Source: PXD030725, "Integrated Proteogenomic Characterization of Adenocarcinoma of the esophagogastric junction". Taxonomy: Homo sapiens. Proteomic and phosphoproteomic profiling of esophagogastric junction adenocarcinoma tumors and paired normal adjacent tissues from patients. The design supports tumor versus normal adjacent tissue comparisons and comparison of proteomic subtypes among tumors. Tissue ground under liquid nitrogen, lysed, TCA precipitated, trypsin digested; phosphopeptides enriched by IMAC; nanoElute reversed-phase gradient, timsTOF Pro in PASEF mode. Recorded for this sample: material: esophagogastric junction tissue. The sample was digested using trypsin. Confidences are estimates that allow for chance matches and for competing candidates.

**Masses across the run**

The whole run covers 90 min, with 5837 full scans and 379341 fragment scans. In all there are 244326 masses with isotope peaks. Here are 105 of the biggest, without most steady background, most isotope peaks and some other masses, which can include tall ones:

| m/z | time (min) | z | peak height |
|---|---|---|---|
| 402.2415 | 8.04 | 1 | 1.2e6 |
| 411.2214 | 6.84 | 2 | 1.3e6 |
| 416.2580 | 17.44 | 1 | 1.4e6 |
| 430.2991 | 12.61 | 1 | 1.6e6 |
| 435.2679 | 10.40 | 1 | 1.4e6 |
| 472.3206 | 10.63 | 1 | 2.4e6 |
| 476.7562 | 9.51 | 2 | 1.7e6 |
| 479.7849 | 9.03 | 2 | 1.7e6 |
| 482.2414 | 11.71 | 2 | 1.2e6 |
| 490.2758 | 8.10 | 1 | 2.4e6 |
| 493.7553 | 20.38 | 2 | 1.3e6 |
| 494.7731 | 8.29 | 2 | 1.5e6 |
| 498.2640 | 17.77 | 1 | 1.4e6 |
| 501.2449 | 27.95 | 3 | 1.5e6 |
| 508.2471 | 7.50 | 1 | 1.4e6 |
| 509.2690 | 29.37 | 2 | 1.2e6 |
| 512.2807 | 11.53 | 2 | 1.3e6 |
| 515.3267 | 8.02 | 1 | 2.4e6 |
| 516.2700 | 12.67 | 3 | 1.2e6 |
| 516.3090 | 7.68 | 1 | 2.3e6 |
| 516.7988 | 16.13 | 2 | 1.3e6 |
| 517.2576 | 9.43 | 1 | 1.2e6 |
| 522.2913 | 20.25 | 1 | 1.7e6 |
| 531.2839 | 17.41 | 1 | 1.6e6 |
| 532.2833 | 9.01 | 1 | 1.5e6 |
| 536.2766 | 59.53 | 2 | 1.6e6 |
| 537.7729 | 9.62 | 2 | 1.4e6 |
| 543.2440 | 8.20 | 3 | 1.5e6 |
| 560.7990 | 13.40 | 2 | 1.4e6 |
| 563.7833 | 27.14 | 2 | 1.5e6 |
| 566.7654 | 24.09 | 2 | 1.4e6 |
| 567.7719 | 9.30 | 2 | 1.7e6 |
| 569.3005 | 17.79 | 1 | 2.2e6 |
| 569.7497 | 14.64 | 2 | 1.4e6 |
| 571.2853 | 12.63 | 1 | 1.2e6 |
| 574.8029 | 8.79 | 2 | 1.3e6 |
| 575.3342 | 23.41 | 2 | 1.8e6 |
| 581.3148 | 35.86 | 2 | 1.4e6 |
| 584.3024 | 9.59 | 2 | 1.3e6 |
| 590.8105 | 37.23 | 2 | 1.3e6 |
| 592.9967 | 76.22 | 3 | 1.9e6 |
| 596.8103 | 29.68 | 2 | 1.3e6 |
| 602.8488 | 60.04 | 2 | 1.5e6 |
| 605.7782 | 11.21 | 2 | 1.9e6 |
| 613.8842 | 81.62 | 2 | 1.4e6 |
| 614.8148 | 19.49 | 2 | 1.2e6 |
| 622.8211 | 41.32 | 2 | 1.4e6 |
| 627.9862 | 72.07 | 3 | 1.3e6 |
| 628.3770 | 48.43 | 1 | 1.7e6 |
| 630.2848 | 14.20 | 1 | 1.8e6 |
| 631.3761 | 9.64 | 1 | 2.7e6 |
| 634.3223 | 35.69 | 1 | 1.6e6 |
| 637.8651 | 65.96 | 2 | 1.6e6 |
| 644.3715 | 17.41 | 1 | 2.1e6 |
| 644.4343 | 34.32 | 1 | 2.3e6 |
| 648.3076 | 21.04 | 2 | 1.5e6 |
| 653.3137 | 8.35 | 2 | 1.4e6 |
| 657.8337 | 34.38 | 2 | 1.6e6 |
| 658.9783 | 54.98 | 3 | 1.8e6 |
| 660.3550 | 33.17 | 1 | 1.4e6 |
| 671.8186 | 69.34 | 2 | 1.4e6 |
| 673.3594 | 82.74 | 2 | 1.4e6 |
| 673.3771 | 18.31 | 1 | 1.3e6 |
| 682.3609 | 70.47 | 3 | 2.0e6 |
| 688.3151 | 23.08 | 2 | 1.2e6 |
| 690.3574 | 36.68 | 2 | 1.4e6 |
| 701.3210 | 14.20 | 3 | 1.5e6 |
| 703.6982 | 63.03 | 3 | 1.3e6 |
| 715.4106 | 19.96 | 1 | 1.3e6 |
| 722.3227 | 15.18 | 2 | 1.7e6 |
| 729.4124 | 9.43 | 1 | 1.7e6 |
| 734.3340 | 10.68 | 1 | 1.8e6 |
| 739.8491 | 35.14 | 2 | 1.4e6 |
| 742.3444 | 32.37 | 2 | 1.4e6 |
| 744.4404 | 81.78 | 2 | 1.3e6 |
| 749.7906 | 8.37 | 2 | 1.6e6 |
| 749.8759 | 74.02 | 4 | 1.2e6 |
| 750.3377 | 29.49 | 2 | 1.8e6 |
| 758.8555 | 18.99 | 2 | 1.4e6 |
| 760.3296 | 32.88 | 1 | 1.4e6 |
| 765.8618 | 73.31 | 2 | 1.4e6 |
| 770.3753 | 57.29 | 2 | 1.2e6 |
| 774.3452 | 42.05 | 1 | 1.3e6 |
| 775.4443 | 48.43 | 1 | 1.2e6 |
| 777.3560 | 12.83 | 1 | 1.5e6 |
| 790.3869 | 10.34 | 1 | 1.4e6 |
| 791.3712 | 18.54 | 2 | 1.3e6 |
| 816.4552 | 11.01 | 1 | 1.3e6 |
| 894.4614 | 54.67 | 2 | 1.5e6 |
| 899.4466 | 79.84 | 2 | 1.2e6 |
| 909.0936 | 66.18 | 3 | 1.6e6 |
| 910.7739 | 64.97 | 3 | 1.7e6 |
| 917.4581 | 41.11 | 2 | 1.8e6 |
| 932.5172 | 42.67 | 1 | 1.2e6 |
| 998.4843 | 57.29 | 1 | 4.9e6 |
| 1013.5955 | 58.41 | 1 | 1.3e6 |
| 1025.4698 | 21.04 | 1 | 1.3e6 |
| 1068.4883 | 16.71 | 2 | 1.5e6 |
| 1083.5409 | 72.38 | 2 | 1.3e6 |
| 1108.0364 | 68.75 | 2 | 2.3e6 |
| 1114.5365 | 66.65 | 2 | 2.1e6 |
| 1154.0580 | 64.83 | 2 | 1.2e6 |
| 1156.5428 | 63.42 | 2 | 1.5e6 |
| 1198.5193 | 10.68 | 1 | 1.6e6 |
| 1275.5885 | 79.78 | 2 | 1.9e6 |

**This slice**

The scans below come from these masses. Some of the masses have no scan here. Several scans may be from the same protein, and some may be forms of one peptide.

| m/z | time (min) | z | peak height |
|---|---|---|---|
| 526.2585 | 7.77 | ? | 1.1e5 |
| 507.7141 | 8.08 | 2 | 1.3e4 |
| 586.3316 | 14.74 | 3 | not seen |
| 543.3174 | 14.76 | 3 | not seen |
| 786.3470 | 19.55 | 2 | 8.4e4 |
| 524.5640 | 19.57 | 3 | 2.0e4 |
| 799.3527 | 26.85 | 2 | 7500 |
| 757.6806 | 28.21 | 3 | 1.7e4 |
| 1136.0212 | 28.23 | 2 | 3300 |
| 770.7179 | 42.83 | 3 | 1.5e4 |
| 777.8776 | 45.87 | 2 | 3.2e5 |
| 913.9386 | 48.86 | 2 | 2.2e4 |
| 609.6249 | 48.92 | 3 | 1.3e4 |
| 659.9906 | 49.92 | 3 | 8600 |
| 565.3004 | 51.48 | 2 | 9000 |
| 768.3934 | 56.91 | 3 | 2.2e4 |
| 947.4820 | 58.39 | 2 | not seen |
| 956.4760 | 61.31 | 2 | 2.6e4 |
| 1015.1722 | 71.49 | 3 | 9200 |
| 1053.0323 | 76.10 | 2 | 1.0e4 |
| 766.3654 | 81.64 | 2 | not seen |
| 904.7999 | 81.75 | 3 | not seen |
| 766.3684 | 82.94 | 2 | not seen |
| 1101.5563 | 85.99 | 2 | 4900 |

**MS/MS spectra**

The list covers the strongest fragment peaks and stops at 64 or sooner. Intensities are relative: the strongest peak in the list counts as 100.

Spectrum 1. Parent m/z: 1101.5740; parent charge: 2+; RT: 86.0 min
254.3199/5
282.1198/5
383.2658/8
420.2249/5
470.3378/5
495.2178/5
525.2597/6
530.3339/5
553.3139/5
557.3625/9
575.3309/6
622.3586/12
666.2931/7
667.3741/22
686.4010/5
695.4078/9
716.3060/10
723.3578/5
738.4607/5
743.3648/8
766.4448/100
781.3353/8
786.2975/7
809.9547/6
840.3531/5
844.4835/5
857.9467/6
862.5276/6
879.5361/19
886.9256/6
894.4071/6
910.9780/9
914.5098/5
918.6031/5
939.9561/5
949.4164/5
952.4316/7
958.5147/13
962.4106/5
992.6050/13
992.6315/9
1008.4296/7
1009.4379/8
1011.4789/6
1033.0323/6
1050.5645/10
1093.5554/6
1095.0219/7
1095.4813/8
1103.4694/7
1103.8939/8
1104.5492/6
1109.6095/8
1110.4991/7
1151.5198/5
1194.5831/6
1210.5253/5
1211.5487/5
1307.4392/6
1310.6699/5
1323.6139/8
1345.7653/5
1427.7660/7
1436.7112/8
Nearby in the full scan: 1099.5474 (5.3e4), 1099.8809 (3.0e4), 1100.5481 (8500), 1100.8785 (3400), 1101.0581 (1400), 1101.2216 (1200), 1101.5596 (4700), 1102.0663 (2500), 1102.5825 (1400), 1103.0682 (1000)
Best match: (+26)-ILATGANVILTTGGIDDMC(cam)LK (confidence 90%)
Source protein: T-complex protein 1 subunit alpha (TCP1, P17987)
Assigned peaks: 420.2249 -> y3 | 666.2931 -> y5 | 667.3741 -> b7 | 766.4448 -> b8 | 781.3353 -> y6 | 879.5361 -> b9 | 894.4071 -> y7 | 939.9561 -> y18^2 | 992.6050 -> b10 | 1008.4296 -> y9 | 1009.4379 -> y9 iso1 | 1210.5253 -> y11 | 1323.6139 -> y12 | 1436.7112 -> y13

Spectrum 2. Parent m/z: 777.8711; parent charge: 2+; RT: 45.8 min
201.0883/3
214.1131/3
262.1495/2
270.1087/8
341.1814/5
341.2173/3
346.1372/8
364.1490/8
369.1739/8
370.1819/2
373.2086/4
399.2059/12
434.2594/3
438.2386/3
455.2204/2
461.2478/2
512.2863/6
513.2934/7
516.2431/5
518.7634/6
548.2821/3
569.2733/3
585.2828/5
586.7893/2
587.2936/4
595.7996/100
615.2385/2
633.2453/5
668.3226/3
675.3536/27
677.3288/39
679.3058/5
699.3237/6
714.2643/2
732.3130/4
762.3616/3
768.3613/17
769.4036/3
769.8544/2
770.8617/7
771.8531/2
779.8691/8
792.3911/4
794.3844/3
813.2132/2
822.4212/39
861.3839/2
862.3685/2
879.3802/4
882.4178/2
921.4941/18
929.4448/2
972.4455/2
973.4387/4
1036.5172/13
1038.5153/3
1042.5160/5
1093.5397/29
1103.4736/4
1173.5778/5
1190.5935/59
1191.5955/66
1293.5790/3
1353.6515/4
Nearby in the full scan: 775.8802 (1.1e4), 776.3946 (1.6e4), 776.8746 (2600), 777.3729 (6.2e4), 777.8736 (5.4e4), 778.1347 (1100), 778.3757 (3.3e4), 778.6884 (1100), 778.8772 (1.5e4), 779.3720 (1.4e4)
Best match: unidentified

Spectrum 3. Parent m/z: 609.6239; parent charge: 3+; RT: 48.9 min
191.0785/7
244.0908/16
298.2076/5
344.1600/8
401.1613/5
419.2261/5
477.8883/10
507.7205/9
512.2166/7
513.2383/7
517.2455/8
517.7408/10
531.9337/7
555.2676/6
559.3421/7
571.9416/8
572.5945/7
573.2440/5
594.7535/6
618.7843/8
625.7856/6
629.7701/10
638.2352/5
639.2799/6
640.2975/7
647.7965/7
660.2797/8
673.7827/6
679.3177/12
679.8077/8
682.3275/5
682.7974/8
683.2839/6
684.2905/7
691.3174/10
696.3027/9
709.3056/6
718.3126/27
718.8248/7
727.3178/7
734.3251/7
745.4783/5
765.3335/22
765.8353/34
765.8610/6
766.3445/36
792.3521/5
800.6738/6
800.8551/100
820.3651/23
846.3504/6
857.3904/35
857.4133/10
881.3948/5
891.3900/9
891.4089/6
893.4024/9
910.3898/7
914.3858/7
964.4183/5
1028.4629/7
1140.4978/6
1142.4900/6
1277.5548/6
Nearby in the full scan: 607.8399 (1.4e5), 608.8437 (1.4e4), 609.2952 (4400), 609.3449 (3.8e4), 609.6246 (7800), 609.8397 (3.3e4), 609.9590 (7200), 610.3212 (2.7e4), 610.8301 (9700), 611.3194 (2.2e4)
Best match: ILAGDVETHAEMVHSAF (confidence 99%)
Source protein: Adenylyl cyclase-associated protein 2 (CAP2, P40123)
Assigned peaks: 244.0908 -> internal-AGD | 298.2076 -> b3 | 629.7701 -> y11^2 | 679.3177 -> y12^2 | 691.3174 -> y6 | 765.3335 -> y14^2 | 765.8353 -> y14^2 iso1 | 800.8551 -> y15^2 | 820.3651 -> y7 | 857.3904 -> y16^2 | 891.4089 -> y8 | 1028.4629 -> y9

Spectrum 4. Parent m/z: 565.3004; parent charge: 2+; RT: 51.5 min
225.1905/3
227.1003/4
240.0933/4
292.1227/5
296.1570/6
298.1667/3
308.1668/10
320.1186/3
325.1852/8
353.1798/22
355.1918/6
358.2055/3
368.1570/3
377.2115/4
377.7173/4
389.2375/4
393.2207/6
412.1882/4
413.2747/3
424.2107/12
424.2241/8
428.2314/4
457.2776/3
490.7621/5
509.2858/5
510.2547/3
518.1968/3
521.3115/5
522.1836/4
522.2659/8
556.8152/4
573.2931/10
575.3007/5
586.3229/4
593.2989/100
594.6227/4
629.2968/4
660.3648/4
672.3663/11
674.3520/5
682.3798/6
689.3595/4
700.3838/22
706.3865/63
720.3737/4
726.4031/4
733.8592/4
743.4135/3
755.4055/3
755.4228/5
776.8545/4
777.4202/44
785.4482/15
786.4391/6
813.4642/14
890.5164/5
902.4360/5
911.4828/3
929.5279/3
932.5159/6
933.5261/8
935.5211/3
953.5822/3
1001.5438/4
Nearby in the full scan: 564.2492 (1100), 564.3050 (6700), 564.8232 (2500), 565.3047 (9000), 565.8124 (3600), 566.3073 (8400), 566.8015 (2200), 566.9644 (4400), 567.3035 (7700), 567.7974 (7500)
Best match: (pyro)-EQLAIAEFAR (confidence 75%)
Source protein: T-complex protein 1 subunit alpha (TCP1, P17987), if the peptide is right
Assigned peaks: 240.0933 -> b2 | 325.1852 -> a3 | 353.1798 -> b3 | 393.2207 -> y3 | 424.2241 -> b4 | 522.2659 -> y4 | 575.3007 -> y5-H2O | 593.2989 -> y5 | 689.3595 -> y6-NH3 | 706.3865 -> y6 | 777.4202 -> y7 | 890.5164 -> y8 | 1001.5438 -> y9-NH3

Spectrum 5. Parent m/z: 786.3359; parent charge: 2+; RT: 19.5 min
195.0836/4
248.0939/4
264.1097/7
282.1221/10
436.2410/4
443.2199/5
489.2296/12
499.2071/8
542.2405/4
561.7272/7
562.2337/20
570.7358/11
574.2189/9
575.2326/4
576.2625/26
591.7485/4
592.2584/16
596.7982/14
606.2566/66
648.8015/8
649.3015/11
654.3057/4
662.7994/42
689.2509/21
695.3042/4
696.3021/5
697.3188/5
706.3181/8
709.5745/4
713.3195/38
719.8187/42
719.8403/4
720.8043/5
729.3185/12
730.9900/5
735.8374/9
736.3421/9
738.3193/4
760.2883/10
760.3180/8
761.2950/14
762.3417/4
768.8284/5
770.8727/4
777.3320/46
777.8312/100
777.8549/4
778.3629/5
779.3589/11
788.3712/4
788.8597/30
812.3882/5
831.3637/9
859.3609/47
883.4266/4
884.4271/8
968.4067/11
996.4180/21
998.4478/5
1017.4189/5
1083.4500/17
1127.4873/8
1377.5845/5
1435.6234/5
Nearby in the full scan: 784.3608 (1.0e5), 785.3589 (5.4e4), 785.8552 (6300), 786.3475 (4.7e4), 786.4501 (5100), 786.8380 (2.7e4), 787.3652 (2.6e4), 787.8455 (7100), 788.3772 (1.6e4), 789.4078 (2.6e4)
Best match: HGSYEDAVHSGALND (confidence 99%)
Source protein: T-complex protein 1 subunit alpha (TCP1, P17987)
Assigned peaks: 264.1097 -> b3-H2O | 282.1221 -> b3 | 489.2296 -> y5 | 561.7272 -> b11-H2O^2 | 570.7358 -> b11^2 | 574.2189 -> b5 | 576.2625 -> y6 | 606.2566 -> b12^2 | 662.7994 -> b13^2 | 689.2509 -> b6 | 695.3042 -> y7-H2O | 696.3021 -> y7-NH3 | 713.3195 -> y7 | 719.8187 -> b14^2 | 760.2883 -> b7 | 777.3320 -> precursor-H2O^2 | 777.8312 -> precursor-NH3^2 | 812.3882 -> y8 | 831.3637 -> a8 | 859.3609 -> b8 | 883.4266 -> y9 | 996.4180 -> b9 | 998.4478 -> y10 | 1083.4500 -> b10 | 1127.4873 -> y11 | 1377.5845 -> y13

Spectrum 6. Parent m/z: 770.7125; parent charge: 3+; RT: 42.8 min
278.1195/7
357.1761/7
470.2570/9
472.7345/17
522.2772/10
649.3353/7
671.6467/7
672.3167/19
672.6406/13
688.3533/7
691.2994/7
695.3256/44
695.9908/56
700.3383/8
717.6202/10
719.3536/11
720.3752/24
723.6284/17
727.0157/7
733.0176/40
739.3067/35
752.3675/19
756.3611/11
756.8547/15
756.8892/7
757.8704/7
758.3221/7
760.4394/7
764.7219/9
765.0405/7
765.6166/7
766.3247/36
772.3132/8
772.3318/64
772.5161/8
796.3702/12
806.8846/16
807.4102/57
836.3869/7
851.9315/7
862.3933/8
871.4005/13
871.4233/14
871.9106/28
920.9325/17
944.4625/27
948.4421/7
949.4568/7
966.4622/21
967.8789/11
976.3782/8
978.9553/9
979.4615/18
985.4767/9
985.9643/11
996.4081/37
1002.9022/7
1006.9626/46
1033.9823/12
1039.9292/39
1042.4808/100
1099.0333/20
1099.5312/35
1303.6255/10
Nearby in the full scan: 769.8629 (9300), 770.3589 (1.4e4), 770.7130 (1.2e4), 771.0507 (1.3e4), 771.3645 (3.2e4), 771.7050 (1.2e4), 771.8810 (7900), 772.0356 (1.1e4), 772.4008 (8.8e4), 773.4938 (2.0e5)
Relative to scan 3, the neutral mass is about 483.27 Da heavier. Shifted by that mass, divided by the ion's charge: scan 3's y7 to 1303.6255 (y11 here), y11^2 to 871.4005 (y15^2 here), y12^2 to 920.9325 (y16^2 here), y14^2 to 1006.9626 (y18^2 here), y15^2 to 1042.4808 (y19^2 here).
Best match: ILAGDVETHAEMVHSAFQAQR (confidence 99%)
Source protein: Adenylyl cyclase-associated protein 2 (CAP2, P40123)
Assigned peaks: 357.1761 -> internal-LAGD | 470.2570 -> b5 | 472.7345 -> y8^2 | 522.2772 -> y9^2 | 649.3353 -> y5 | 671.6467 -> y18^3 | 695.3256 -> y19^3 | 720.3752 -> y6 | 733.0176 -> y20^3 | 752.3675 -> b14^2 | 756.3611 -> y13^2 | 764.7219 -> precursor-H2O^3 | 765.0405 -> precursor-NH3^3 | 806.8846 -> y14^2 | 807.4102 -> y7 | 862.3933 -> y15-H2O^2 | 871.4005 -> y15^2 | 920.9325 -> y16^2 | 944.4625 -> y8 | 1006.9626 -> y18^2 | 1033.9823 -> y19-NH3^2 | 1042.4808 -> y19^2 | 1099.0333 -> y20^2 | 1099.5312 -> y20^2 iso1 | 1303.6255 -> y11

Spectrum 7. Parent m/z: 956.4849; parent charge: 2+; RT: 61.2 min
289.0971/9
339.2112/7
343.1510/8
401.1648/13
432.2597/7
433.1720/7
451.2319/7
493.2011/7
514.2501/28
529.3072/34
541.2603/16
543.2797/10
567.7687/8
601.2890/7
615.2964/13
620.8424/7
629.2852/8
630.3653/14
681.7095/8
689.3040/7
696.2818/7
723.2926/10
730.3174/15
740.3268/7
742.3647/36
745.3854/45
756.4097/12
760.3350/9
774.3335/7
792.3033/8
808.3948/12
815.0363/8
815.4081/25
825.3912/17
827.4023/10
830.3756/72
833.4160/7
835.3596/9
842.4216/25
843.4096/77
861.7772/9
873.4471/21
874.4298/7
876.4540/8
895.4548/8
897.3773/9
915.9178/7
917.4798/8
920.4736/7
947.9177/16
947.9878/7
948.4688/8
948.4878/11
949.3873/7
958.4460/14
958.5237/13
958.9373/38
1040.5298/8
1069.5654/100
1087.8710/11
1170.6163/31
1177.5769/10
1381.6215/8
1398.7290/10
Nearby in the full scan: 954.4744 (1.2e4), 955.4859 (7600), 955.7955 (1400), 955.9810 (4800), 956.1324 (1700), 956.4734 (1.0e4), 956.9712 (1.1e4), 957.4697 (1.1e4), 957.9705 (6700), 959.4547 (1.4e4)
Best match: DLN(deam)GIDLTPVQDTPVASR (confidence 95%)
Source protein: Axin interactor, dorsalization-associated protein (AIDA, Q96BJ3)
Assigned peaks: 401.1648 -> b4 | 432.2597 -> y4 | 514.2501 -> b5 | 529.3072 -> y5 | 541.2603 -> internal-PVQDT | 601.2890 -> a6 | 629.2852 -> b6 | 630.3653 -> y6 | 742.3647 -> b7 | 745.3854 -> y7 | 756.4097 -> y14^2 | 825.3912 -> b8-H2O | 833.4160 -> y16-H2O^2 | 842.4216 -> y16^2 | 843.4096 -> b8 | 873.4471 -> y8 | 947.9878 -> precursor-NH3^2 | 948.4878 -> precursor-NH3^2 iso1 | 1069.5654 -> y10 | 1170.6163 -> y11 | 1398.7290 -> y13

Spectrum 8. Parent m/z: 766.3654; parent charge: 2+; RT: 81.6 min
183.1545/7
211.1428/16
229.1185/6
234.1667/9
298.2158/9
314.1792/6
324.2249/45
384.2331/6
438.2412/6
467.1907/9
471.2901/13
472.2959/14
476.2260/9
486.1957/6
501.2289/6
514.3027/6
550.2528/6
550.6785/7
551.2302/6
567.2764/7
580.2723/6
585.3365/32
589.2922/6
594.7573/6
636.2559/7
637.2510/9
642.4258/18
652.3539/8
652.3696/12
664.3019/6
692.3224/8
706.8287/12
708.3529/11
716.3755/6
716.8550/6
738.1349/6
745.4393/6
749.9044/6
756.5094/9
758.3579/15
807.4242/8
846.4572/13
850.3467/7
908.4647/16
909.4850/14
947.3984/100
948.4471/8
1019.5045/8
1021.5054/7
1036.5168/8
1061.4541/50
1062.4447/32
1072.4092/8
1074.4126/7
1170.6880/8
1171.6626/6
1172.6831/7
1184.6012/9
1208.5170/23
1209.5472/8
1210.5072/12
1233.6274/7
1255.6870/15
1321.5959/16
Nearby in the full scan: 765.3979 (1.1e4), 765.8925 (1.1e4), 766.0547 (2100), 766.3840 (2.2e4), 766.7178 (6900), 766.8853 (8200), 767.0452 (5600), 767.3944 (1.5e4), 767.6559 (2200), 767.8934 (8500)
Best match: (+26)-LALFNPDVC(cam)WDR (confidence 90%)
Source protein: Cytochrome c oxidase subunit NDUFA4 (NDUFA4, O00483)
Assigned peaks: 211.1428 -> b2 | 324.2249 -> b3 | 471.2901 -> b4 | 476.2260 -> y3 | 585.3365 -> b5 | 636.2559 -> y4 | 850.3467 -> y6 | 947.3984 -> y7 | 1061.4541 -> y8 | 1208.5170 -> y9 | 1321.5959 -> y10

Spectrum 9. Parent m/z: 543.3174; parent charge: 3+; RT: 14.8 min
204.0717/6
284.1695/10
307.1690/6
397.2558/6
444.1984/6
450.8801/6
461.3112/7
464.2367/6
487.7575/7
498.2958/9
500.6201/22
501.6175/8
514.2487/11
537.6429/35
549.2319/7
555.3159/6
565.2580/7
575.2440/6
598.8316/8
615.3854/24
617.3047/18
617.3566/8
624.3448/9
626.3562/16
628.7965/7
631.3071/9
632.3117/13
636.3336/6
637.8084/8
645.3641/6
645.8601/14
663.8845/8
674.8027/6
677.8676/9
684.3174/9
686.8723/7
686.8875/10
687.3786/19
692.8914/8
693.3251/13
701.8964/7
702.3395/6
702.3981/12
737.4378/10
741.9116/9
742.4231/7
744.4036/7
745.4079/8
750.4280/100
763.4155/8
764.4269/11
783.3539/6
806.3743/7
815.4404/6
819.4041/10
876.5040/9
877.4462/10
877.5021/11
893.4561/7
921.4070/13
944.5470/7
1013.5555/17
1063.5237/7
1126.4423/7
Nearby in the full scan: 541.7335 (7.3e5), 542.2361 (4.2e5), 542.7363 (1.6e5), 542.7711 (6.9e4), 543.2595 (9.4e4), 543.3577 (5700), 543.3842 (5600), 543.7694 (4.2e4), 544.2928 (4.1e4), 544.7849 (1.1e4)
Best match: KPLYLHLHQTLHK (confidence 99%)
Source protein: Axin interactor, dorsalization-associated protein (AIDA, Q96BJ3)
Assigned peaks: 284.1695 -> y2 | 397.2558 -> y3 | 498.2958 -> y4 | 500.6201 -> y12^3 | 537.6429 -> precursor-NH3^3 | 555.3159 -> y9-NH3^2 | 615.3854 -> b5 | 624.3448 -> internal-PLYLH | 626.3562 -> y5 | 645.3641 -> y10^2 | 663.8845 -> b11-H2O^2 | 692.8914 -> y11-H2O^2 | 701.8964 -> y11^2 | 702.3981 -> y11^2 iso1 | 741.9116 -> y12-NH3^2 | 745.4079 -> y6-H2O | 750.4280 -> y12^2 | 763.4155 -> y6 | 876.5040 -> y7 | 1013.5555 -> y8

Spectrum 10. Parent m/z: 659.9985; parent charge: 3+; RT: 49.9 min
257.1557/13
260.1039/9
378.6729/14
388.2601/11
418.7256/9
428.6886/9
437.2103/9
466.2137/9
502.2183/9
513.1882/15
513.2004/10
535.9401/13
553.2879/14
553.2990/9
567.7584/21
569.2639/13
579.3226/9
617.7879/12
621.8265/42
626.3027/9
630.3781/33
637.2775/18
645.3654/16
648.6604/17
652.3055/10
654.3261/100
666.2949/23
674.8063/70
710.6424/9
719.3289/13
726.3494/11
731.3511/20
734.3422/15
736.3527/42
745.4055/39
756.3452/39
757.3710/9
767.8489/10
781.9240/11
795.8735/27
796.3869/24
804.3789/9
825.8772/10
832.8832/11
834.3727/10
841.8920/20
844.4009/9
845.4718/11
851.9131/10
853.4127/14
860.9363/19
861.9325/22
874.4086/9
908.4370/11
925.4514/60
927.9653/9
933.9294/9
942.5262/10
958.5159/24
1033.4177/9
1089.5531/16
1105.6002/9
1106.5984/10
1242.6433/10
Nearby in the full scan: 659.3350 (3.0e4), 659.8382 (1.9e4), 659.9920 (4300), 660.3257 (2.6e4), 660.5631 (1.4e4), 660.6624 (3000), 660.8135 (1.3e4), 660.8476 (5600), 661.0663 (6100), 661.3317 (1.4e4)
Best match: KEDTYVHFNVDIELQK (confidence 99%)
Source protein: Axin interactor, dorsalization-associated protein (AIDA, Q96BJ3)
Assigned peaks: 388.2601 -> y3 | 428.6886 -> b7-NH3^2 | 437.2103 -> b7^2 | 553.2990 -> y9^2 | 567.7584 -> b9^2 | 621.8265 -> y10^2 | 630.3781 -> y5 | 637.2775 -> b5 | 654.3261 -> precursor-NH3^3 | 666.2949 -> b11-NH3^2 | 674.8063 -> b11^2 | 719.3289 -> b6-NH3 | 731.3511 -> b12^2 | 736.3527 -> b6 | 745.4055 -> y6 | 795.8735 -> b13^2 | 851.9131 -> y14-H2O^2 | 860.9363 -> y14^2 | 925.4514 -> y15^2 | 958.5159 -> y8 | 1105.6002 -> y9 | 1106.5984 -> y9 iso1 | 1242.6433 -> y10

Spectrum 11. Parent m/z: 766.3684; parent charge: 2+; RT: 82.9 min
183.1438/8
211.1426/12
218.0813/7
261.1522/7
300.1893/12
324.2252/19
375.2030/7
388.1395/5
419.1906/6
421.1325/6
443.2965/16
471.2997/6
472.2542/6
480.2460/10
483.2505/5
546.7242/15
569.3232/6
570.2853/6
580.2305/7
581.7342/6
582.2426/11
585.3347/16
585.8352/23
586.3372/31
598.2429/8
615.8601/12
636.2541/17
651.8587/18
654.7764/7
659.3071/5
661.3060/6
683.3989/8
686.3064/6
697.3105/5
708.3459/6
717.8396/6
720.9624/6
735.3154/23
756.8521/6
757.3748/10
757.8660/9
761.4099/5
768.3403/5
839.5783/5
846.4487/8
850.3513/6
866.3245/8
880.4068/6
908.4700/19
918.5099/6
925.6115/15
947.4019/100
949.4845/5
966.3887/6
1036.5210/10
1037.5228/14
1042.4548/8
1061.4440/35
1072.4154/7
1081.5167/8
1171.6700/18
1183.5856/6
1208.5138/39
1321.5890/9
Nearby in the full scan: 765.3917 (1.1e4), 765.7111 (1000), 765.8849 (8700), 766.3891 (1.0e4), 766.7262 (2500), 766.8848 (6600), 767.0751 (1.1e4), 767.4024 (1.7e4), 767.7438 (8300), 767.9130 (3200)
Same precursor as scan 8. The peaks in common include scan 8's b4, b5, y4, y6, y7, y8, y9 and y10.
Best match: (+26)-LALFNPDVC(cam)WDR (confidence 90%)
Source protein: Cytochrome c oxidase subunit NDUFA4 (NDUFA4, O00483)
Assigned peaks: 211.1426 -> b2 | 324.2252 -> b3 | 375.2030 -> internal-LFN | 471.2997 -> b4 | 472.2542 -> internal-LFNP | 585.3347 -> b5 | 636.2541 -> y4 | 661.3060 -> y10^2 | 735.3154 -> y5 | 757.3748 -> precursor-H2O^2 | 757.8660 -> precursor-NH3^2 | 850.3513 -> y6 | 947.4019 -> y7 | 1061.4440 -> y8 | 1208.5138 -> y9 | 1321.5890 -> y10

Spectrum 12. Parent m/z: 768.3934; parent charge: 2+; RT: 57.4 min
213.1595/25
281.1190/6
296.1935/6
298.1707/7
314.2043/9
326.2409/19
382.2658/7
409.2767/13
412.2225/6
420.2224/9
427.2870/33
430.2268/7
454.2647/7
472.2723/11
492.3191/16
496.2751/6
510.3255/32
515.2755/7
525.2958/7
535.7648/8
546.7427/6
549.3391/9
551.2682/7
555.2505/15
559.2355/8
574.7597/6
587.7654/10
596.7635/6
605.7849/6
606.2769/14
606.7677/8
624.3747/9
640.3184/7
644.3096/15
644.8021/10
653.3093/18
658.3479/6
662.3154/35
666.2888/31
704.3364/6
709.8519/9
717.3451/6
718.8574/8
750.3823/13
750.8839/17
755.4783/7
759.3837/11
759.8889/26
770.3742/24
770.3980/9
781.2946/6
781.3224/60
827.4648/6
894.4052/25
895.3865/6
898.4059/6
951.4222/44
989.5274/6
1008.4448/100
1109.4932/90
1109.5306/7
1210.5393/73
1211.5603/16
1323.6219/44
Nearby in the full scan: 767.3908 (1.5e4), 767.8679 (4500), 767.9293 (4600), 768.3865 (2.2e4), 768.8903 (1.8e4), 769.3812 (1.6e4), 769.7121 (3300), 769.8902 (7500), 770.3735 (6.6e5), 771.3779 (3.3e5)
Compared with scan 1, the neutral mass is about 666.36 Da lighter. The peaks in common include scan 1's y3, y5, y6, y7, y9, y11 and y12. Shifted by that mass: scan 1's b10 to 326.2409 (b3 here).
Best match: VILTTGGIDDMC(cam)LK (confidence 99%)
Source protein: T-complex protein 1 subunit alpha (TCP1, P17987)
Assigned peaks: 213.1595 -> b2 | 326.2409 -> b3 | 409.2767 -> b4-H2O | 420.2224 -> y3 | 427.2870 -> b4 | 510.3255 -> b5-H2O | 546.7427 -> y10-NH3^2 | 551.2682 -> y4 | 555.2505 -> y10^2 | 596.7635 -> y11-H2O^2 | 624.3747 -> b7-H2O | 653.3093 -> y12-H2O^2 | 662.3154 -> y12^2 | 666.2888 -> y5 | 709.8519 -> y13-H2O^2 | 718.8574 -> y13^2 | 759.3837 -> precursor-H2O^2 | 759.8889 -> precursor-NH3^2 | 781.3224 -> y6 | 894.4052 -> y7 | 951.4222 -> y8 | 1008.4448 -> y9 | 1109.4932 -> y10 | 1210.5393 -> y11 | 1323.6219 -> y12

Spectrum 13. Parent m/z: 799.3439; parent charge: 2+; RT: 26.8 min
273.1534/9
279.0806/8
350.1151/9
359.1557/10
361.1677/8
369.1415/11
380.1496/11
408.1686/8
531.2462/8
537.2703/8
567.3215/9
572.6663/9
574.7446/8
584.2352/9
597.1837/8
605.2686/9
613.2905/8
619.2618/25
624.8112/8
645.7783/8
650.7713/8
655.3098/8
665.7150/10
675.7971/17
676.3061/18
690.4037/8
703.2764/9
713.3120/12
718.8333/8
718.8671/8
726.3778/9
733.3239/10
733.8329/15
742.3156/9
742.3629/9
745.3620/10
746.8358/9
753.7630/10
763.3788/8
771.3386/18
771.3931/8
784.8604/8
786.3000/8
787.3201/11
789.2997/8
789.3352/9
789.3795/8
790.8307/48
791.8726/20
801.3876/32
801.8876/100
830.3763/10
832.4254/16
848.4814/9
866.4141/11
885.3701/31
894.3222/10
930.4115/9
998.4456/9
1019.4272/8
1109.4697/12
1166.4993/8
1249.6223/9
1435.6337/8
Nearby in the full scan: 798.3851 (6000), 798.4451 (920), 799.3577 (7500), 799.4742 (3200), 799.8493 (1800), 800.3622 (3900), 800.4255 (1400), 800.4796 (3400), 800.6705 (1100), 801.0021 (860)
Relative to scan 5, this peptide measures about 26.02 Da heavier. Recurring here: scan 5's y7 and y10. Moved by the same mass, divided by the ion's charge: that scan's b7 to 786.3000, b8 to 885.3701, b10 to 1109.4697, b12^2 to 619.2618, b13^2 to 675.7971.
Best match: (+26)-HGSYEDAVHSGALND (confidence 75%)
Source protein: T-complex protein 1 subunit alpha (TCP1, P17987), if the peptide is right
Assigned peaks: 361.1677 -> y3 | 574.7446 -> b11-H2O^2 | 619.2618 -> b12^2 | 645.7783 -> y12^2 | 675.7971 -> b13^2 | 713.3120 -> y7 | 786.3000 -> b7 | 790.8307 -> precursor-NH3^2 | 866.4141 -> y9-NH3 | 885.3701 -> b8 | 998.4456 -> y10 | 1109.4697 -> b10 | 1166.4993 -> b11

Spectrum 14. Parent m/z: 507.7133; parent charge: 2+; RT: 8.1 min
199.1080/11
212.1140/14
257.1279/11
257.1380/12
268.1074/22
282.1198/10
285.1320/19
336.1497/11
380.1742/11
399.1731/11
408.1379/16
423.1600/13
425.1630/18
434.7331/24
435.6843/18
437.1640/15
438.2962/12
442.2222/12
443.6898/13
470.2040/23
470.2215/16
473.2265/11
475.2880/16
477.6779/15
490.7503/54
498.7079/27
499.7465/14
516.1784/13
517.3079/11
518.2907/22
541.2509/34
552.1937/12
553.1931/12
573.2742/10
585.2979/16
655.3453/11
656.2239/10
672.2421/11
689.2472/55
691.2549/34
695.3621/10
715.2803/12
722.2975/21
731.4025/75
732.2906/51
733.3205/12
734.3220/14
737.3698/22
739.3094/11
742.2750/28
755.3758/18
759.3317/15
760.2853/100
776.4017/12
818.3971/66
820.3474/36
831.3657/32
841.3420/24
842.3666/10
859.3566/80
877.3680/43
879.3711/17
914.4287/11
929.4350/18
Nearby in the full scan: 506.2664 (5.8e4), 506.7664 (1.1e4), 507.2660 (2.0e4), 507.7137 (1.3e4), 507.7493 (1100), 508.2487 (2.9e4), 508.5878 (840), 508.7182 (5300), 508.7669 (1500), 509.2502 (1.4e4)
Against scan 5, this peptide measures about 557.25 Da lighter. Recurring here: scan 5's b3, b6, b7 and b8. Shifted by that mass: scan 5's y13 to 820.3474 (y7 here).
Best match: HGSYEDAVH (confidence 99%)
Source protein: T-complex protein 1 subunit alpha (TCP1, P17987)
Assigned peaks: 282.1198 -> b3 | 408.1379 -> internal-YED | 437.1640 -> internal-GSYE | 498.7079 -> precursor-H2O^2 | 689.2472 -> b6 | 732.2906 -> a7 | 733.3205 -> y6 | 742.2750 -> b7-H2O | 760.2853 -> b7 | 820.3474 -> y7 | 831.3657 -> a8 | 841.3420 -> b8-H2O | 859.3566 -> b8 | 877.3680 -> y8

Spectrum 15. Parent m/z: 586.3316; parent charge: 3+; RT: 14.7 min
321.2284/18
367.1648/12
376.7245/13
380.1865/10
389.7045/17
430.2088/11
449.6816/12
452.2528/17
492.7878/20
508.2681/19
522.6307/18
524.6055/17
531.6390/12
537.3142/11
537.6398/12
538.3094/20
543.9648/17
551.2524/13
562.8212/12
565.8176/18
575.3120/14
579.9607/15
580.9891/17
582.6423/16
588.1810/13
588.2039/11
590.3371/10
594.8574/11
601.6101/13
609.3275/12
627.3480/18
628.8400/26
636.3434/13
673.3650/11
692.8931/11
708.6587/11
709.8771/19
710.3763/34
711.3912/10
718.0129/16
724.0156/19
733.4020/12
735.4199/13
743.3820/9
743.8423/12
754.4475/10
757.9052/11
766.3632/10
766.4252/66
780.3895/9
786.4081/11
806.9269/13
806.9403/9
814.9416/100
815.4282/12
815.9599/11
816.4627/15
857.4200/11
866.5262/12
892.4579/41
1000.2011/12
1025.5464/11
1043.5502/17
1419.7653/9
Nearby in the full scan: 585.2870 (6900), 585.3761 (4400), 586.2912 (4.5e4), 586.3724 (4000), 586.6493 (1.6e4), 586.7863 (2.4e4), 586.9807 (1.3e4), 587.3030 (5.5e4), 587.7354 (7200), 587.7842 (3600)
Against scan 9, this peptide measures about 129.04 Da heavier. Shifted by that mass, divided by the ion's charge: scan 9's y4 to 627.3480 (y5 here), y6 to 892.4579 (y7 here), y10^2 to 709.8771 (y11^2 here), y11^2 to 766.4252 (y12^2 here), y12^2 to 814.9416 (y13^2 here).
Best match: KPLYLHLHQTLHKE (confidence 90%)
Source protein: Axin interactor, dorsalization-associated protein (AIDA, Q96BJ3)
Assigned peaks: 321.2284 -> b3-H2O | 376.7245 -> b6^2 | 492.7878 -> b8-H2O^2 | 565.8176 -> b9^2 | 609.3275 -> y5-H2O | 627.3480 -> y5 | 709.8771 -> y11^2 | 735.4199 -> b6-NH3 | 757.9052 -> y12-NH3^2 | 766.4252 -> y12^2 | 814.9416 -> y13^2 | 892.4579 -> y7

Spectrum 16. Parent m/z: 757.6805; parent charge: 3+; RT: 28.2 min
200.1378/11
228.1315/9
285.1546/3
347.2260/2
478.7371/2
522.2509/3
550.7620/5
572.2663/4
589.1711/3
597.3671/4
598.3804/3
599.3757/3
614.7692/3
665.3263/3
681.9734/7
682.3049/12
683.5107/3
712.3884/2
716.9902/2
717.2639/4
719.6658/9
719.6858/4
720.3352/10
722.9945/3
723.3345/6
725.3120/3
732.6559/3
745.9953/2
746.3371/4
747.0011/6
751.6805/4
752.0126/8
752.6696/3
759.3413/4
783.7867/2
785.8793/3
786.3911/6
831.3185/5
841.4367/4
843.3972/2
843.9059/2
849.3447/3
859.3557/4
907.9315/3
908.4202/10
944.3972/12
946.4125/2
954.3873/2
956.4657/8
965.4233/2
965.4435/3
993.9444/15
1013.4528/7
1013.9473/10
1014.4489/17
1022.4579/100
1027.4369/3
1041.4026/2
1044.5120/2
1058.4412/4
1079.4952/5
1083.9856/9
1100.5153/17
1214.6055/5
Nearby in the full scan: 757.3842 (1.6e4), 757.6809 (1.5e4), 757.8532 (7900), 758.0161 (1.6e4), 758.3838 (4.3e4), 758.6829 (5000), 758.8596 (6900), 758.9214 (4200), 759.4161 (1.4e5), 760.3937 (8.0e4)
Best match: NIGGDEDDKNIGSDEDHLSLK (confidence 99%)
Source protein: T-cell surface glycoprotein CD3 epsilon chain (CD3E, P07766)
Assigned peaks: 200.1378 -> a2 | 228.1315 -> b2 | 285.1546 -> b3 | 347.2260 -> y3 | 478.7371 -> y8^2 | 522.2509 -> y9^2 | 550.7620 -> y10^2 | 597.3671 -> y5 | 614.7692 -> b12^2 | 681.9734 -> y19^3 | 682.3049 -> y19^3 iso1 | 712.3884 -> y6 | 719.6658 -> y20^3 | 751.6805 -> precursor-H2O^3 | 752.0126 -> precursor-NH3^3 | 785.8793 -> y14^2 | 841.4367 -> y7 | 843.3972 -> y15^2 | 843.9059 -> y15^2 iso1 | 907.9315 -> y16^2 | 944.3972 -> b9 | 954.3873 -> b18-NH3^2 | 956.4657 -> y8 | 965.4435 -> y17^2 | 993.9444 -> y18^2 | 1013.4528 -> y19-H2O^2 | 1013.9473 -> y19-NH3^2 | 1014.4489 -> y19-NH3^2 iso1 | 1022.4579 -> y19^2 | 1041.4026 -> b10-NH3 | 1058.4412 -> b10 | 1100.5153 -> y10

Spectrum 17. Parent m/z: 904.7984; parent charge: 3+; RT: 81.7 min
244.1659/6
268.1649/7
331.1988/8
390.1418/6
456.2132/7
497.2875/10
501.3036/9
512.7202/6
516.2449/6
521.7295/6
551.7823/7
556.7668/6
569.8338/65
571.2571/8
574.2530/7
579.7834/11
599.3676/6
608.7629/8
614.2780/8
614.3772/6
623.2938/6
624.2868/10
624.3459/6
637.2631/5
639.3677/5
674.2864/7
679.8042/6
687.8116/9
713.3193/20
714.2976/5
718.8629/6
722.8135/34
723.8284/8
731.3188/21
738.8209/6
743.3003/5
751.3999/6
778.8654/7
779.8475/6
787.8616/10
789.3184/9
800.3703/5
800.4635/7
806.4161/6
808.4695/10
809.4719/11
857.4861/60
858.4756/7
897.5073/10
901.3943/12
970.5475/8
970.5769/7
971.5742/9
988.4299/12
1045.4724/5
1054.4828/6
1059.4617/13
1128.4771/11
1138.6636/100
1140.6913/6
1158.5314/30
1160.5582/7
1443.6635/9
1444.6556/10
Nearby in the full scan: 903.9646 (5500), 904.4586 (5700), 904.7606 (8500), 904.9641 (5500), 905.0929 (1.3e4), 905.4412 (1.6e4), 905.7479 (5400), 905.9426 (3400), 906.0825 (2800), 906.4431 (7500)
Best match: GSNMFNHLSAVSESIPALGWIAVSPK (confidence 99%)
Source protein: Adenylyl cyclase-associated protein 2 (CAP2, P40123)
Assigned peaks: 244.1659 -> y2 | 331.1988 -> y3 | 390.1418 -> b4 | 501.3036 -> y5 | 521.7295 -> b10-NH3^2 | 569.8338 -> y11^2 | 571.2571 -> b11-NH3^2 | 614.2780 -> b12-H2O^2 | 614.3772 -> y6 | 623.2938 -> b12^2 | 687.8116 -> b13^2 | 722.8135 -> b14-NH3^2 | 731.3188 -> b14^2 | 778.8654 -> b15-H2O^2 | 787.8616 -> b15^2 | 800.4635 -> y7 | 857.4861 -> y8 | 897.5073 -> y18-H2O^2 | 901.3943 -> b8 | 970.5769 -> y9 | 988.4299 -> b9 | 1059.4617 -> b10 | 1138.6636 -> y11 | 1158.5314 -> b11

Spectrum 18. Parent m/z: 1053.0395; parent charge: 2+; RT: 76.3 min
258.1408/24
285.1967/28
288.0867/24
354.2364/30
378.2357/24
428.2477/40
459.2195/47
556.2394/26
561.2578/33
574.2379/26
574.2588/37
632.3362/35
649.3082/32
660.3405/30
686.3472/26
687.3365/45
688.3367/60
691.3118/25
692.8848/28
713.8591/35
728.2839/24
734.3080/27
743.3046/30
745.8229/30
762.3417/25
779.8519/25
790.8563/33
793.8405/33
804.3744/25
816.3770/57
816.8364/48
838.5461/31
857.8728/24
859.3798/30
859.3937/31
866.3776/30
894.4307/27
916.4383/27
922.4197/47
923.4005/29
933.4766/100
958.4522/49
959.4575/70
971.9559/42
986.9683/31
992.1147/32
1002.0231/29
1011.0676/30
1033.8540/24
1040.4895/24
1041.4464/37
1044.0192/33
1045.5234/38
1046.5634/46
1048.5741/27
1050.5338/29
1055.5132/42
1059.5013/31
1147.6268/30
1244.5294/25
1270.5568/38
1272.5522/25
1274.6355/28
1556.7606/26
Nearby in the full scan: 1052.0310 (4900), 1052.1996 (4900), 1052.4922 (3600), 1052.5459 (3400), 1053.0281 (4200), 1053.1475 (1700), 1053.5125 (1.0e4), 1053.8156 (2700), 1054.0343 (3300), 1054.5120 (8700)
Best match: no reliable match

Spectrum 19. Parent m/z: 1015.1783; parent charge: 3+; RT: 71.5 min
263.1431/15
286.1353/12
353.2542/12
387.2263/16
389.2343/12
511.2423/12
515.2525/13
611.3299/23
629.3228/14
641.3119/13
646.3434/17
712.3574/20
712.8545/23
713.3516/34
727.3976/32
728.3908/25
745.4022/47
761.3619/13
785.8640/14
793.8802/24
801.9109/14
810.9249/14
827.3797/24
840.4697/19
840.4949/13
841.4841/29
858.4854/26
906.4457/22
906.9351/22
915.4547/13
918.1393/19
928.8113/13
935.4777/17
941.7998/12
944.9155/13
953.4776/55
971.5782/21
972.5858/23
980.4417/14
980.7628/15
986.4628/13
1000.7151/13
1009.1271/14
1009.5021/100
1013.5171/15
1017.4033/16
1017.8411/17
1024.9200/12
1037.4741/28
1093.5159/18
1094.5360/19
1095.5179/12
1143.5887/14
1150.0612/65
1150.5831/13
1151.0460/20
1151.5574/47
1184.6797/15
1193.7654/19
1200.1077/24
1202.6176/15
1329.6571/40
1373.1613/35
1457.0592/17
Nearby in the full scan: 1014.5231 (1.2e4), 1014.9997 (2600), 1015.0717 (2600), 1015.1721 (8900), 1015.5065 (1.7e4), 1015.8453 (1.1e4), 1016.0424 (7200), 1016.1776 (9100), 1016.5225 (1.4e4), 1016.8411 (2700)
Best match: VSISGTTVILTC(cam)PQYPGSEILWQHNDK (confidence 90%)
Source protein: T-cell surface glycoprotein CD3 epsilon chain (CD3E, P07766)
Assigned peaks: 387.2263 -> b4 | 641.3119 -> y5 | 646.3434 -> b7 | 712.3574 -> y12^2 | 712.8545 -> y12^2 iso1 | 713.3516 -> y12^2 iso2 | 727.3976 -> b8-H2O | 745.4022 -> b8 | 793.8802 -> y13^2 | 827.3797 -> y6 | 840.4949 -> b9-H2O | 858.4854 -> b9 | 906.4457 -> y15^2 | 915.4547 -> y24^3 | 971.5782 -> b10 | 972.5858 -> b10 iso1 | 986.4628 -> y16^2 | 1009.5021 -> precursor-NH3^3 | 1093.5159 -> y18^2 | 1150.0612 -> y19^2

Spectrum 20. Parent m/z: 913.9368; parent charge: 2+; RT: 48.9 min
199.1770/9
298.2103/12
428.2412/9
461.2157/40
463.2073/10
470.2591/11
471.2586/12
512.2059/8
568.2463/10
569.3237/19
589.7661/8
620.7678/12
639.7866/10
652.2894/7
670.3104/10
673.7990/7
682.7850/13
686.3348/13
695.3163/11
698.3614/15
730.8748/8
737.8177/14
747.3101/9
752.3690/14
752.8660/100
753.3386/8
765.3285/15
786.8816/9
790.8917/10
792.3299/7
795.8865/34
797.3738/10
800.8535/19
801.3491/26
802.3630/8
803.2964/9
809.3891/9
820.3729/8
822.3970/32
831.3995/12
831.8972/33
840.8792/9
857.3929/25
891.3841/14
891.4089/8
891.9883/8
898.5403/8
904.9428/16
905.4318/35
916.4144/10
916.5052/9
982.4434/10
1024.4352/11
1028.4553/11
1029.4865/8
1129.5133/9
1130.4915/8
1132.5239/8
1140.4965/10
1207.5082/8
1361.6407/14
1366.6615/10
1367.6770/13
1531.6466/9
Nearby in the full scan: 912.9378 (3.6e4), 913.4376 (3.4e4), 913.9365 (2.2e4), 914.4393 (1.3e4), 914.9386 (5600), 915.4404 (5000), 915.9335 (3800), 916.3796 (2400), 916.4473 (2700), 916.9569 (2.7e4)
The same neutral mass as scan 3, in a different charge state and at about the same time. Recurring here: scan 3's b3, y7, y8, y9, y14^2, y15^2 and y16^2.
Best match: ILAGDVETHAEMVHSAF (confidence 99%)
Source protein: Adenylyl cyclase-associated protein 2 (CAP2, P40123)
Assigned peaks: 199.1770 -> a2 | 298.2103 -> b3 | 461.2157 -> y4 | 470.2591 -> b5 | 569.3237 -> b6 | 620.7678 -> y11-H2O^2 | 670.3104 -> y12-H2O^2 | 698.3614 -> b7 | 752.3690 -> b14^2 | 765.3285 -> y14^2 | 786.8816 -> b15-H2O^2 | 795.8865 -> b15^2 | 800.8535 -> y15^2 | 801.3491 -> y15^2 iso1 | 802.3630 -> y7-H2O | 820.3729 -> y7 | 822.3970 -> b16-H2O^2 | 831.3995 -> b16^2 | 857.3929 -> y16^2 | 891.4089 -> y8 | 904.9428 -> precursor-H2O^2 | 905.4318 -> precursor-NH3^2 | 1028.4553 -> y9 | 1129.5133 -> y10 | 1366.6615 -> b13

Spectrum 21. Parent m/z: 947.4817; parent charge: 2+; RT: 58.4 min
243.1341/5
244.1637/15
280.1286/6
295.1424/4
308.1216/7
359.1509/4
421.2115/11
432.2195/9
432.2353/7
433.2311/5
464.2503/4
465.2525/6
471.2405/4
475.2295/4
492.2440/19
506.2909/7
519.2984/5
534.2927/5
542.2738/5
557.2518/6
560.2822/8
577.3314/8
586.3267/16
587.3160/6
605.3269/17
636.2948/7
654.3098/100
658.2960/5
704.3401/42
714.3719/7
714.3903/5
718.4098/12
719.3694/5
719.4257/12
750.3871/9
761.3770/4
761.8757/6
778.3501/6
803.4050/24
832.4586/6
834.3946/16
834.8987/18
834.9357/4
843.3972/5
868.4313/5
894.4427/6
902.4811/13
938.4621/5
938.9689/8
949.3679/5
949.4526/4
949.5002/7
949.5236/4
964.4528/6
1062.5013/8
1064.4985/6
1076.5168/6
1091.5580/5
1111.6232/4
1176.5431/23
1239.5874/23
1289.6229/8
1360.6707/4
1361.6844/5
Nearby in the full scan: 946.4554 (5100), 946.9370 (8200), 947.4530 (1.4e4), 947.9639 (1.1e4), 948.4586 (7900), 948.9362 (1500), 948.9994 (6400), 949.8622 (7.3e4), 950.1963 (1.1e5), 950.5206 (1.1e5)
Best match: LISGYALNC(cam)VVGSQGMPK (confidence 99%)
Source protein: T-complex protein 1 subunit alpha (TCP1, P17987)
Assigned peaks: 244.1637 -> y2 | 308.1216 -> internal-SGY | 432.2353 -> y4 | 534.2927 -> b5 | 560.2822 -> y5 | 577.3314 -> a6 | 587.3160 -> b6-H2O | 605.3269 -> b6 | 704.3401 -> y7 | 718.4098 -> b7 | 803.4050 -> y8 | 832.4586 -> b8 | 834.3946 -> y16^2 | 834.8987 -> y16^2 iso1 | 902.4811 -> y9 | 938.4621 -> precursor-H2O^2 | 938.9689 -> precursor-NH3^2 | 1062.5013 -> y10 | 1091.5580 -> b10 | 1176.5431 -> y11 | 1289.6229 -> y12 | 1360.6707 -> y13 | 1361.6844 -> y13 iso1

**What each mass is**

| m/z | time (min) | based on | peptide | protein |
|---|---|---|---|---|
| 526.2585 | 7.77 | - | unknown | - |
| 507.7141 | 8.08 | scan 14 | HGSYEDAVH | TCP1 |
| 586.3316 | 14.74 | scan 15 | KPLYLHLHQTLHKE | AIDA |
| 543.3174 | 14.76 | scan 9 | KPLYLHLHQTLHK | AIDA |
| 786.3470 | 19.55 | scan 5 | HGSYEDAVHSGALND | TCP1 |
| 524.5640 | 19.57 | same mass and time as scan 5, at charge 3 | HGSYEDAVHSGALND | TCP1 |
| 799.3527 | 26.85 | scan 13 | (+26)-HGSYEDAVHSGALND (uncertain) | TCP1, if the peptide is right |
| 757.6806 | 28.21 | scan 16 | NIGGDEDDKNIGSDEDHLSLK | CD3E |
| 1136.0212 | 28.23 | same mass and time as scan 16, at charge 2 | NIGGDEDDKNIGSDEDHLSLK | CD3E |
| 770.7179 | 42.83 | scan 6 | ILAGDVETHAEMVHSAFQAQR | CAP2 |
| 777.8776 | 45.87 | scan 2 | unknown | - |
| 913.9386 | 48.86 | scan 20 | ILAGDVETHAEMVHSAF | CAP2 |
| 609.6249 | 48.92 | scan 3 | ILAGDVETHAEMVHSAF | CAP2 |
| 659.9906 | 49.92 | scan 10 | KEDTYVHFNVDIELQK | AIDA |
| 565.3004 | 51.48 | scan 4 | (pyro)-EQLAIAEFAR (uncertain) | TCP1, if the peptide is right |
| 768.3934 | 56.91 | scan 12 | VILTTGGIDDMC(cam)LK | TCP1 |
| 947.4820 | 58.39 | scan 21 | LISGYALNC(cam)VVGSQGMPK | TCP1 |
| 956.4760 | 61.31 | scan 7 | DLN(deam)GIDLTPVQDTPVASR | AIDA |
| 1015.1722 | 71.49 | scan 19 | VSISGTTVILTC(cam)PQYPGSEILWQHNDK | CD3E |
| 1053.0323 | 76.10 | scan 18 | unknown | - |
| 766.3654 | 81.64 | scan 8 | (+26)-LALFNPDVC(cam)WDR | NDUFA4 |
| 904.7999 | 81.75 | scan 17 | GSNMFNHLSAVSESIPALGWIAVSPK | CAP2 |
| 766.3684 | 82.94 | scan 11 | (+26)-LALFNPDVC(cam)WDR | NDUFA4 |
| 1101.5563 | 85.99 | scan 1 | (+26)-ILATGANVILTTGGIDDMC(cam)LK | TCP1 |

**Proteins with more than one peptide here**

- Scans 1, 5, 12, 14 and 21: 5 peptides of T-complex protein 1 subunit alpha (TCP1, P17987). These scans cover residues 210-227, 278-298 and 542-556 of its 556 residues. Scans 4 and 13 may belong here too.
- Scans 3, 6, 17 and 20: 3 peptides of Adenylyl cyclase-associated protein 2 (CAP2, P40123). These scans cover residues 66-86 and 126-151 of its 477 residues.
- Scans 7, 9, 10 and 15: 4 peptides of Axin interactor, dorsalization-associated protein (AIDA, Q96BJ3). These scans cover residues 195-228 and 293-306 of its 306 residues.
- Scans 16 and 19: 2 peptides of T-cell surface glycoprotein CD3 epsilon chain (CD3E, P07766). These scans cover residues 38-85 of its 207 residues.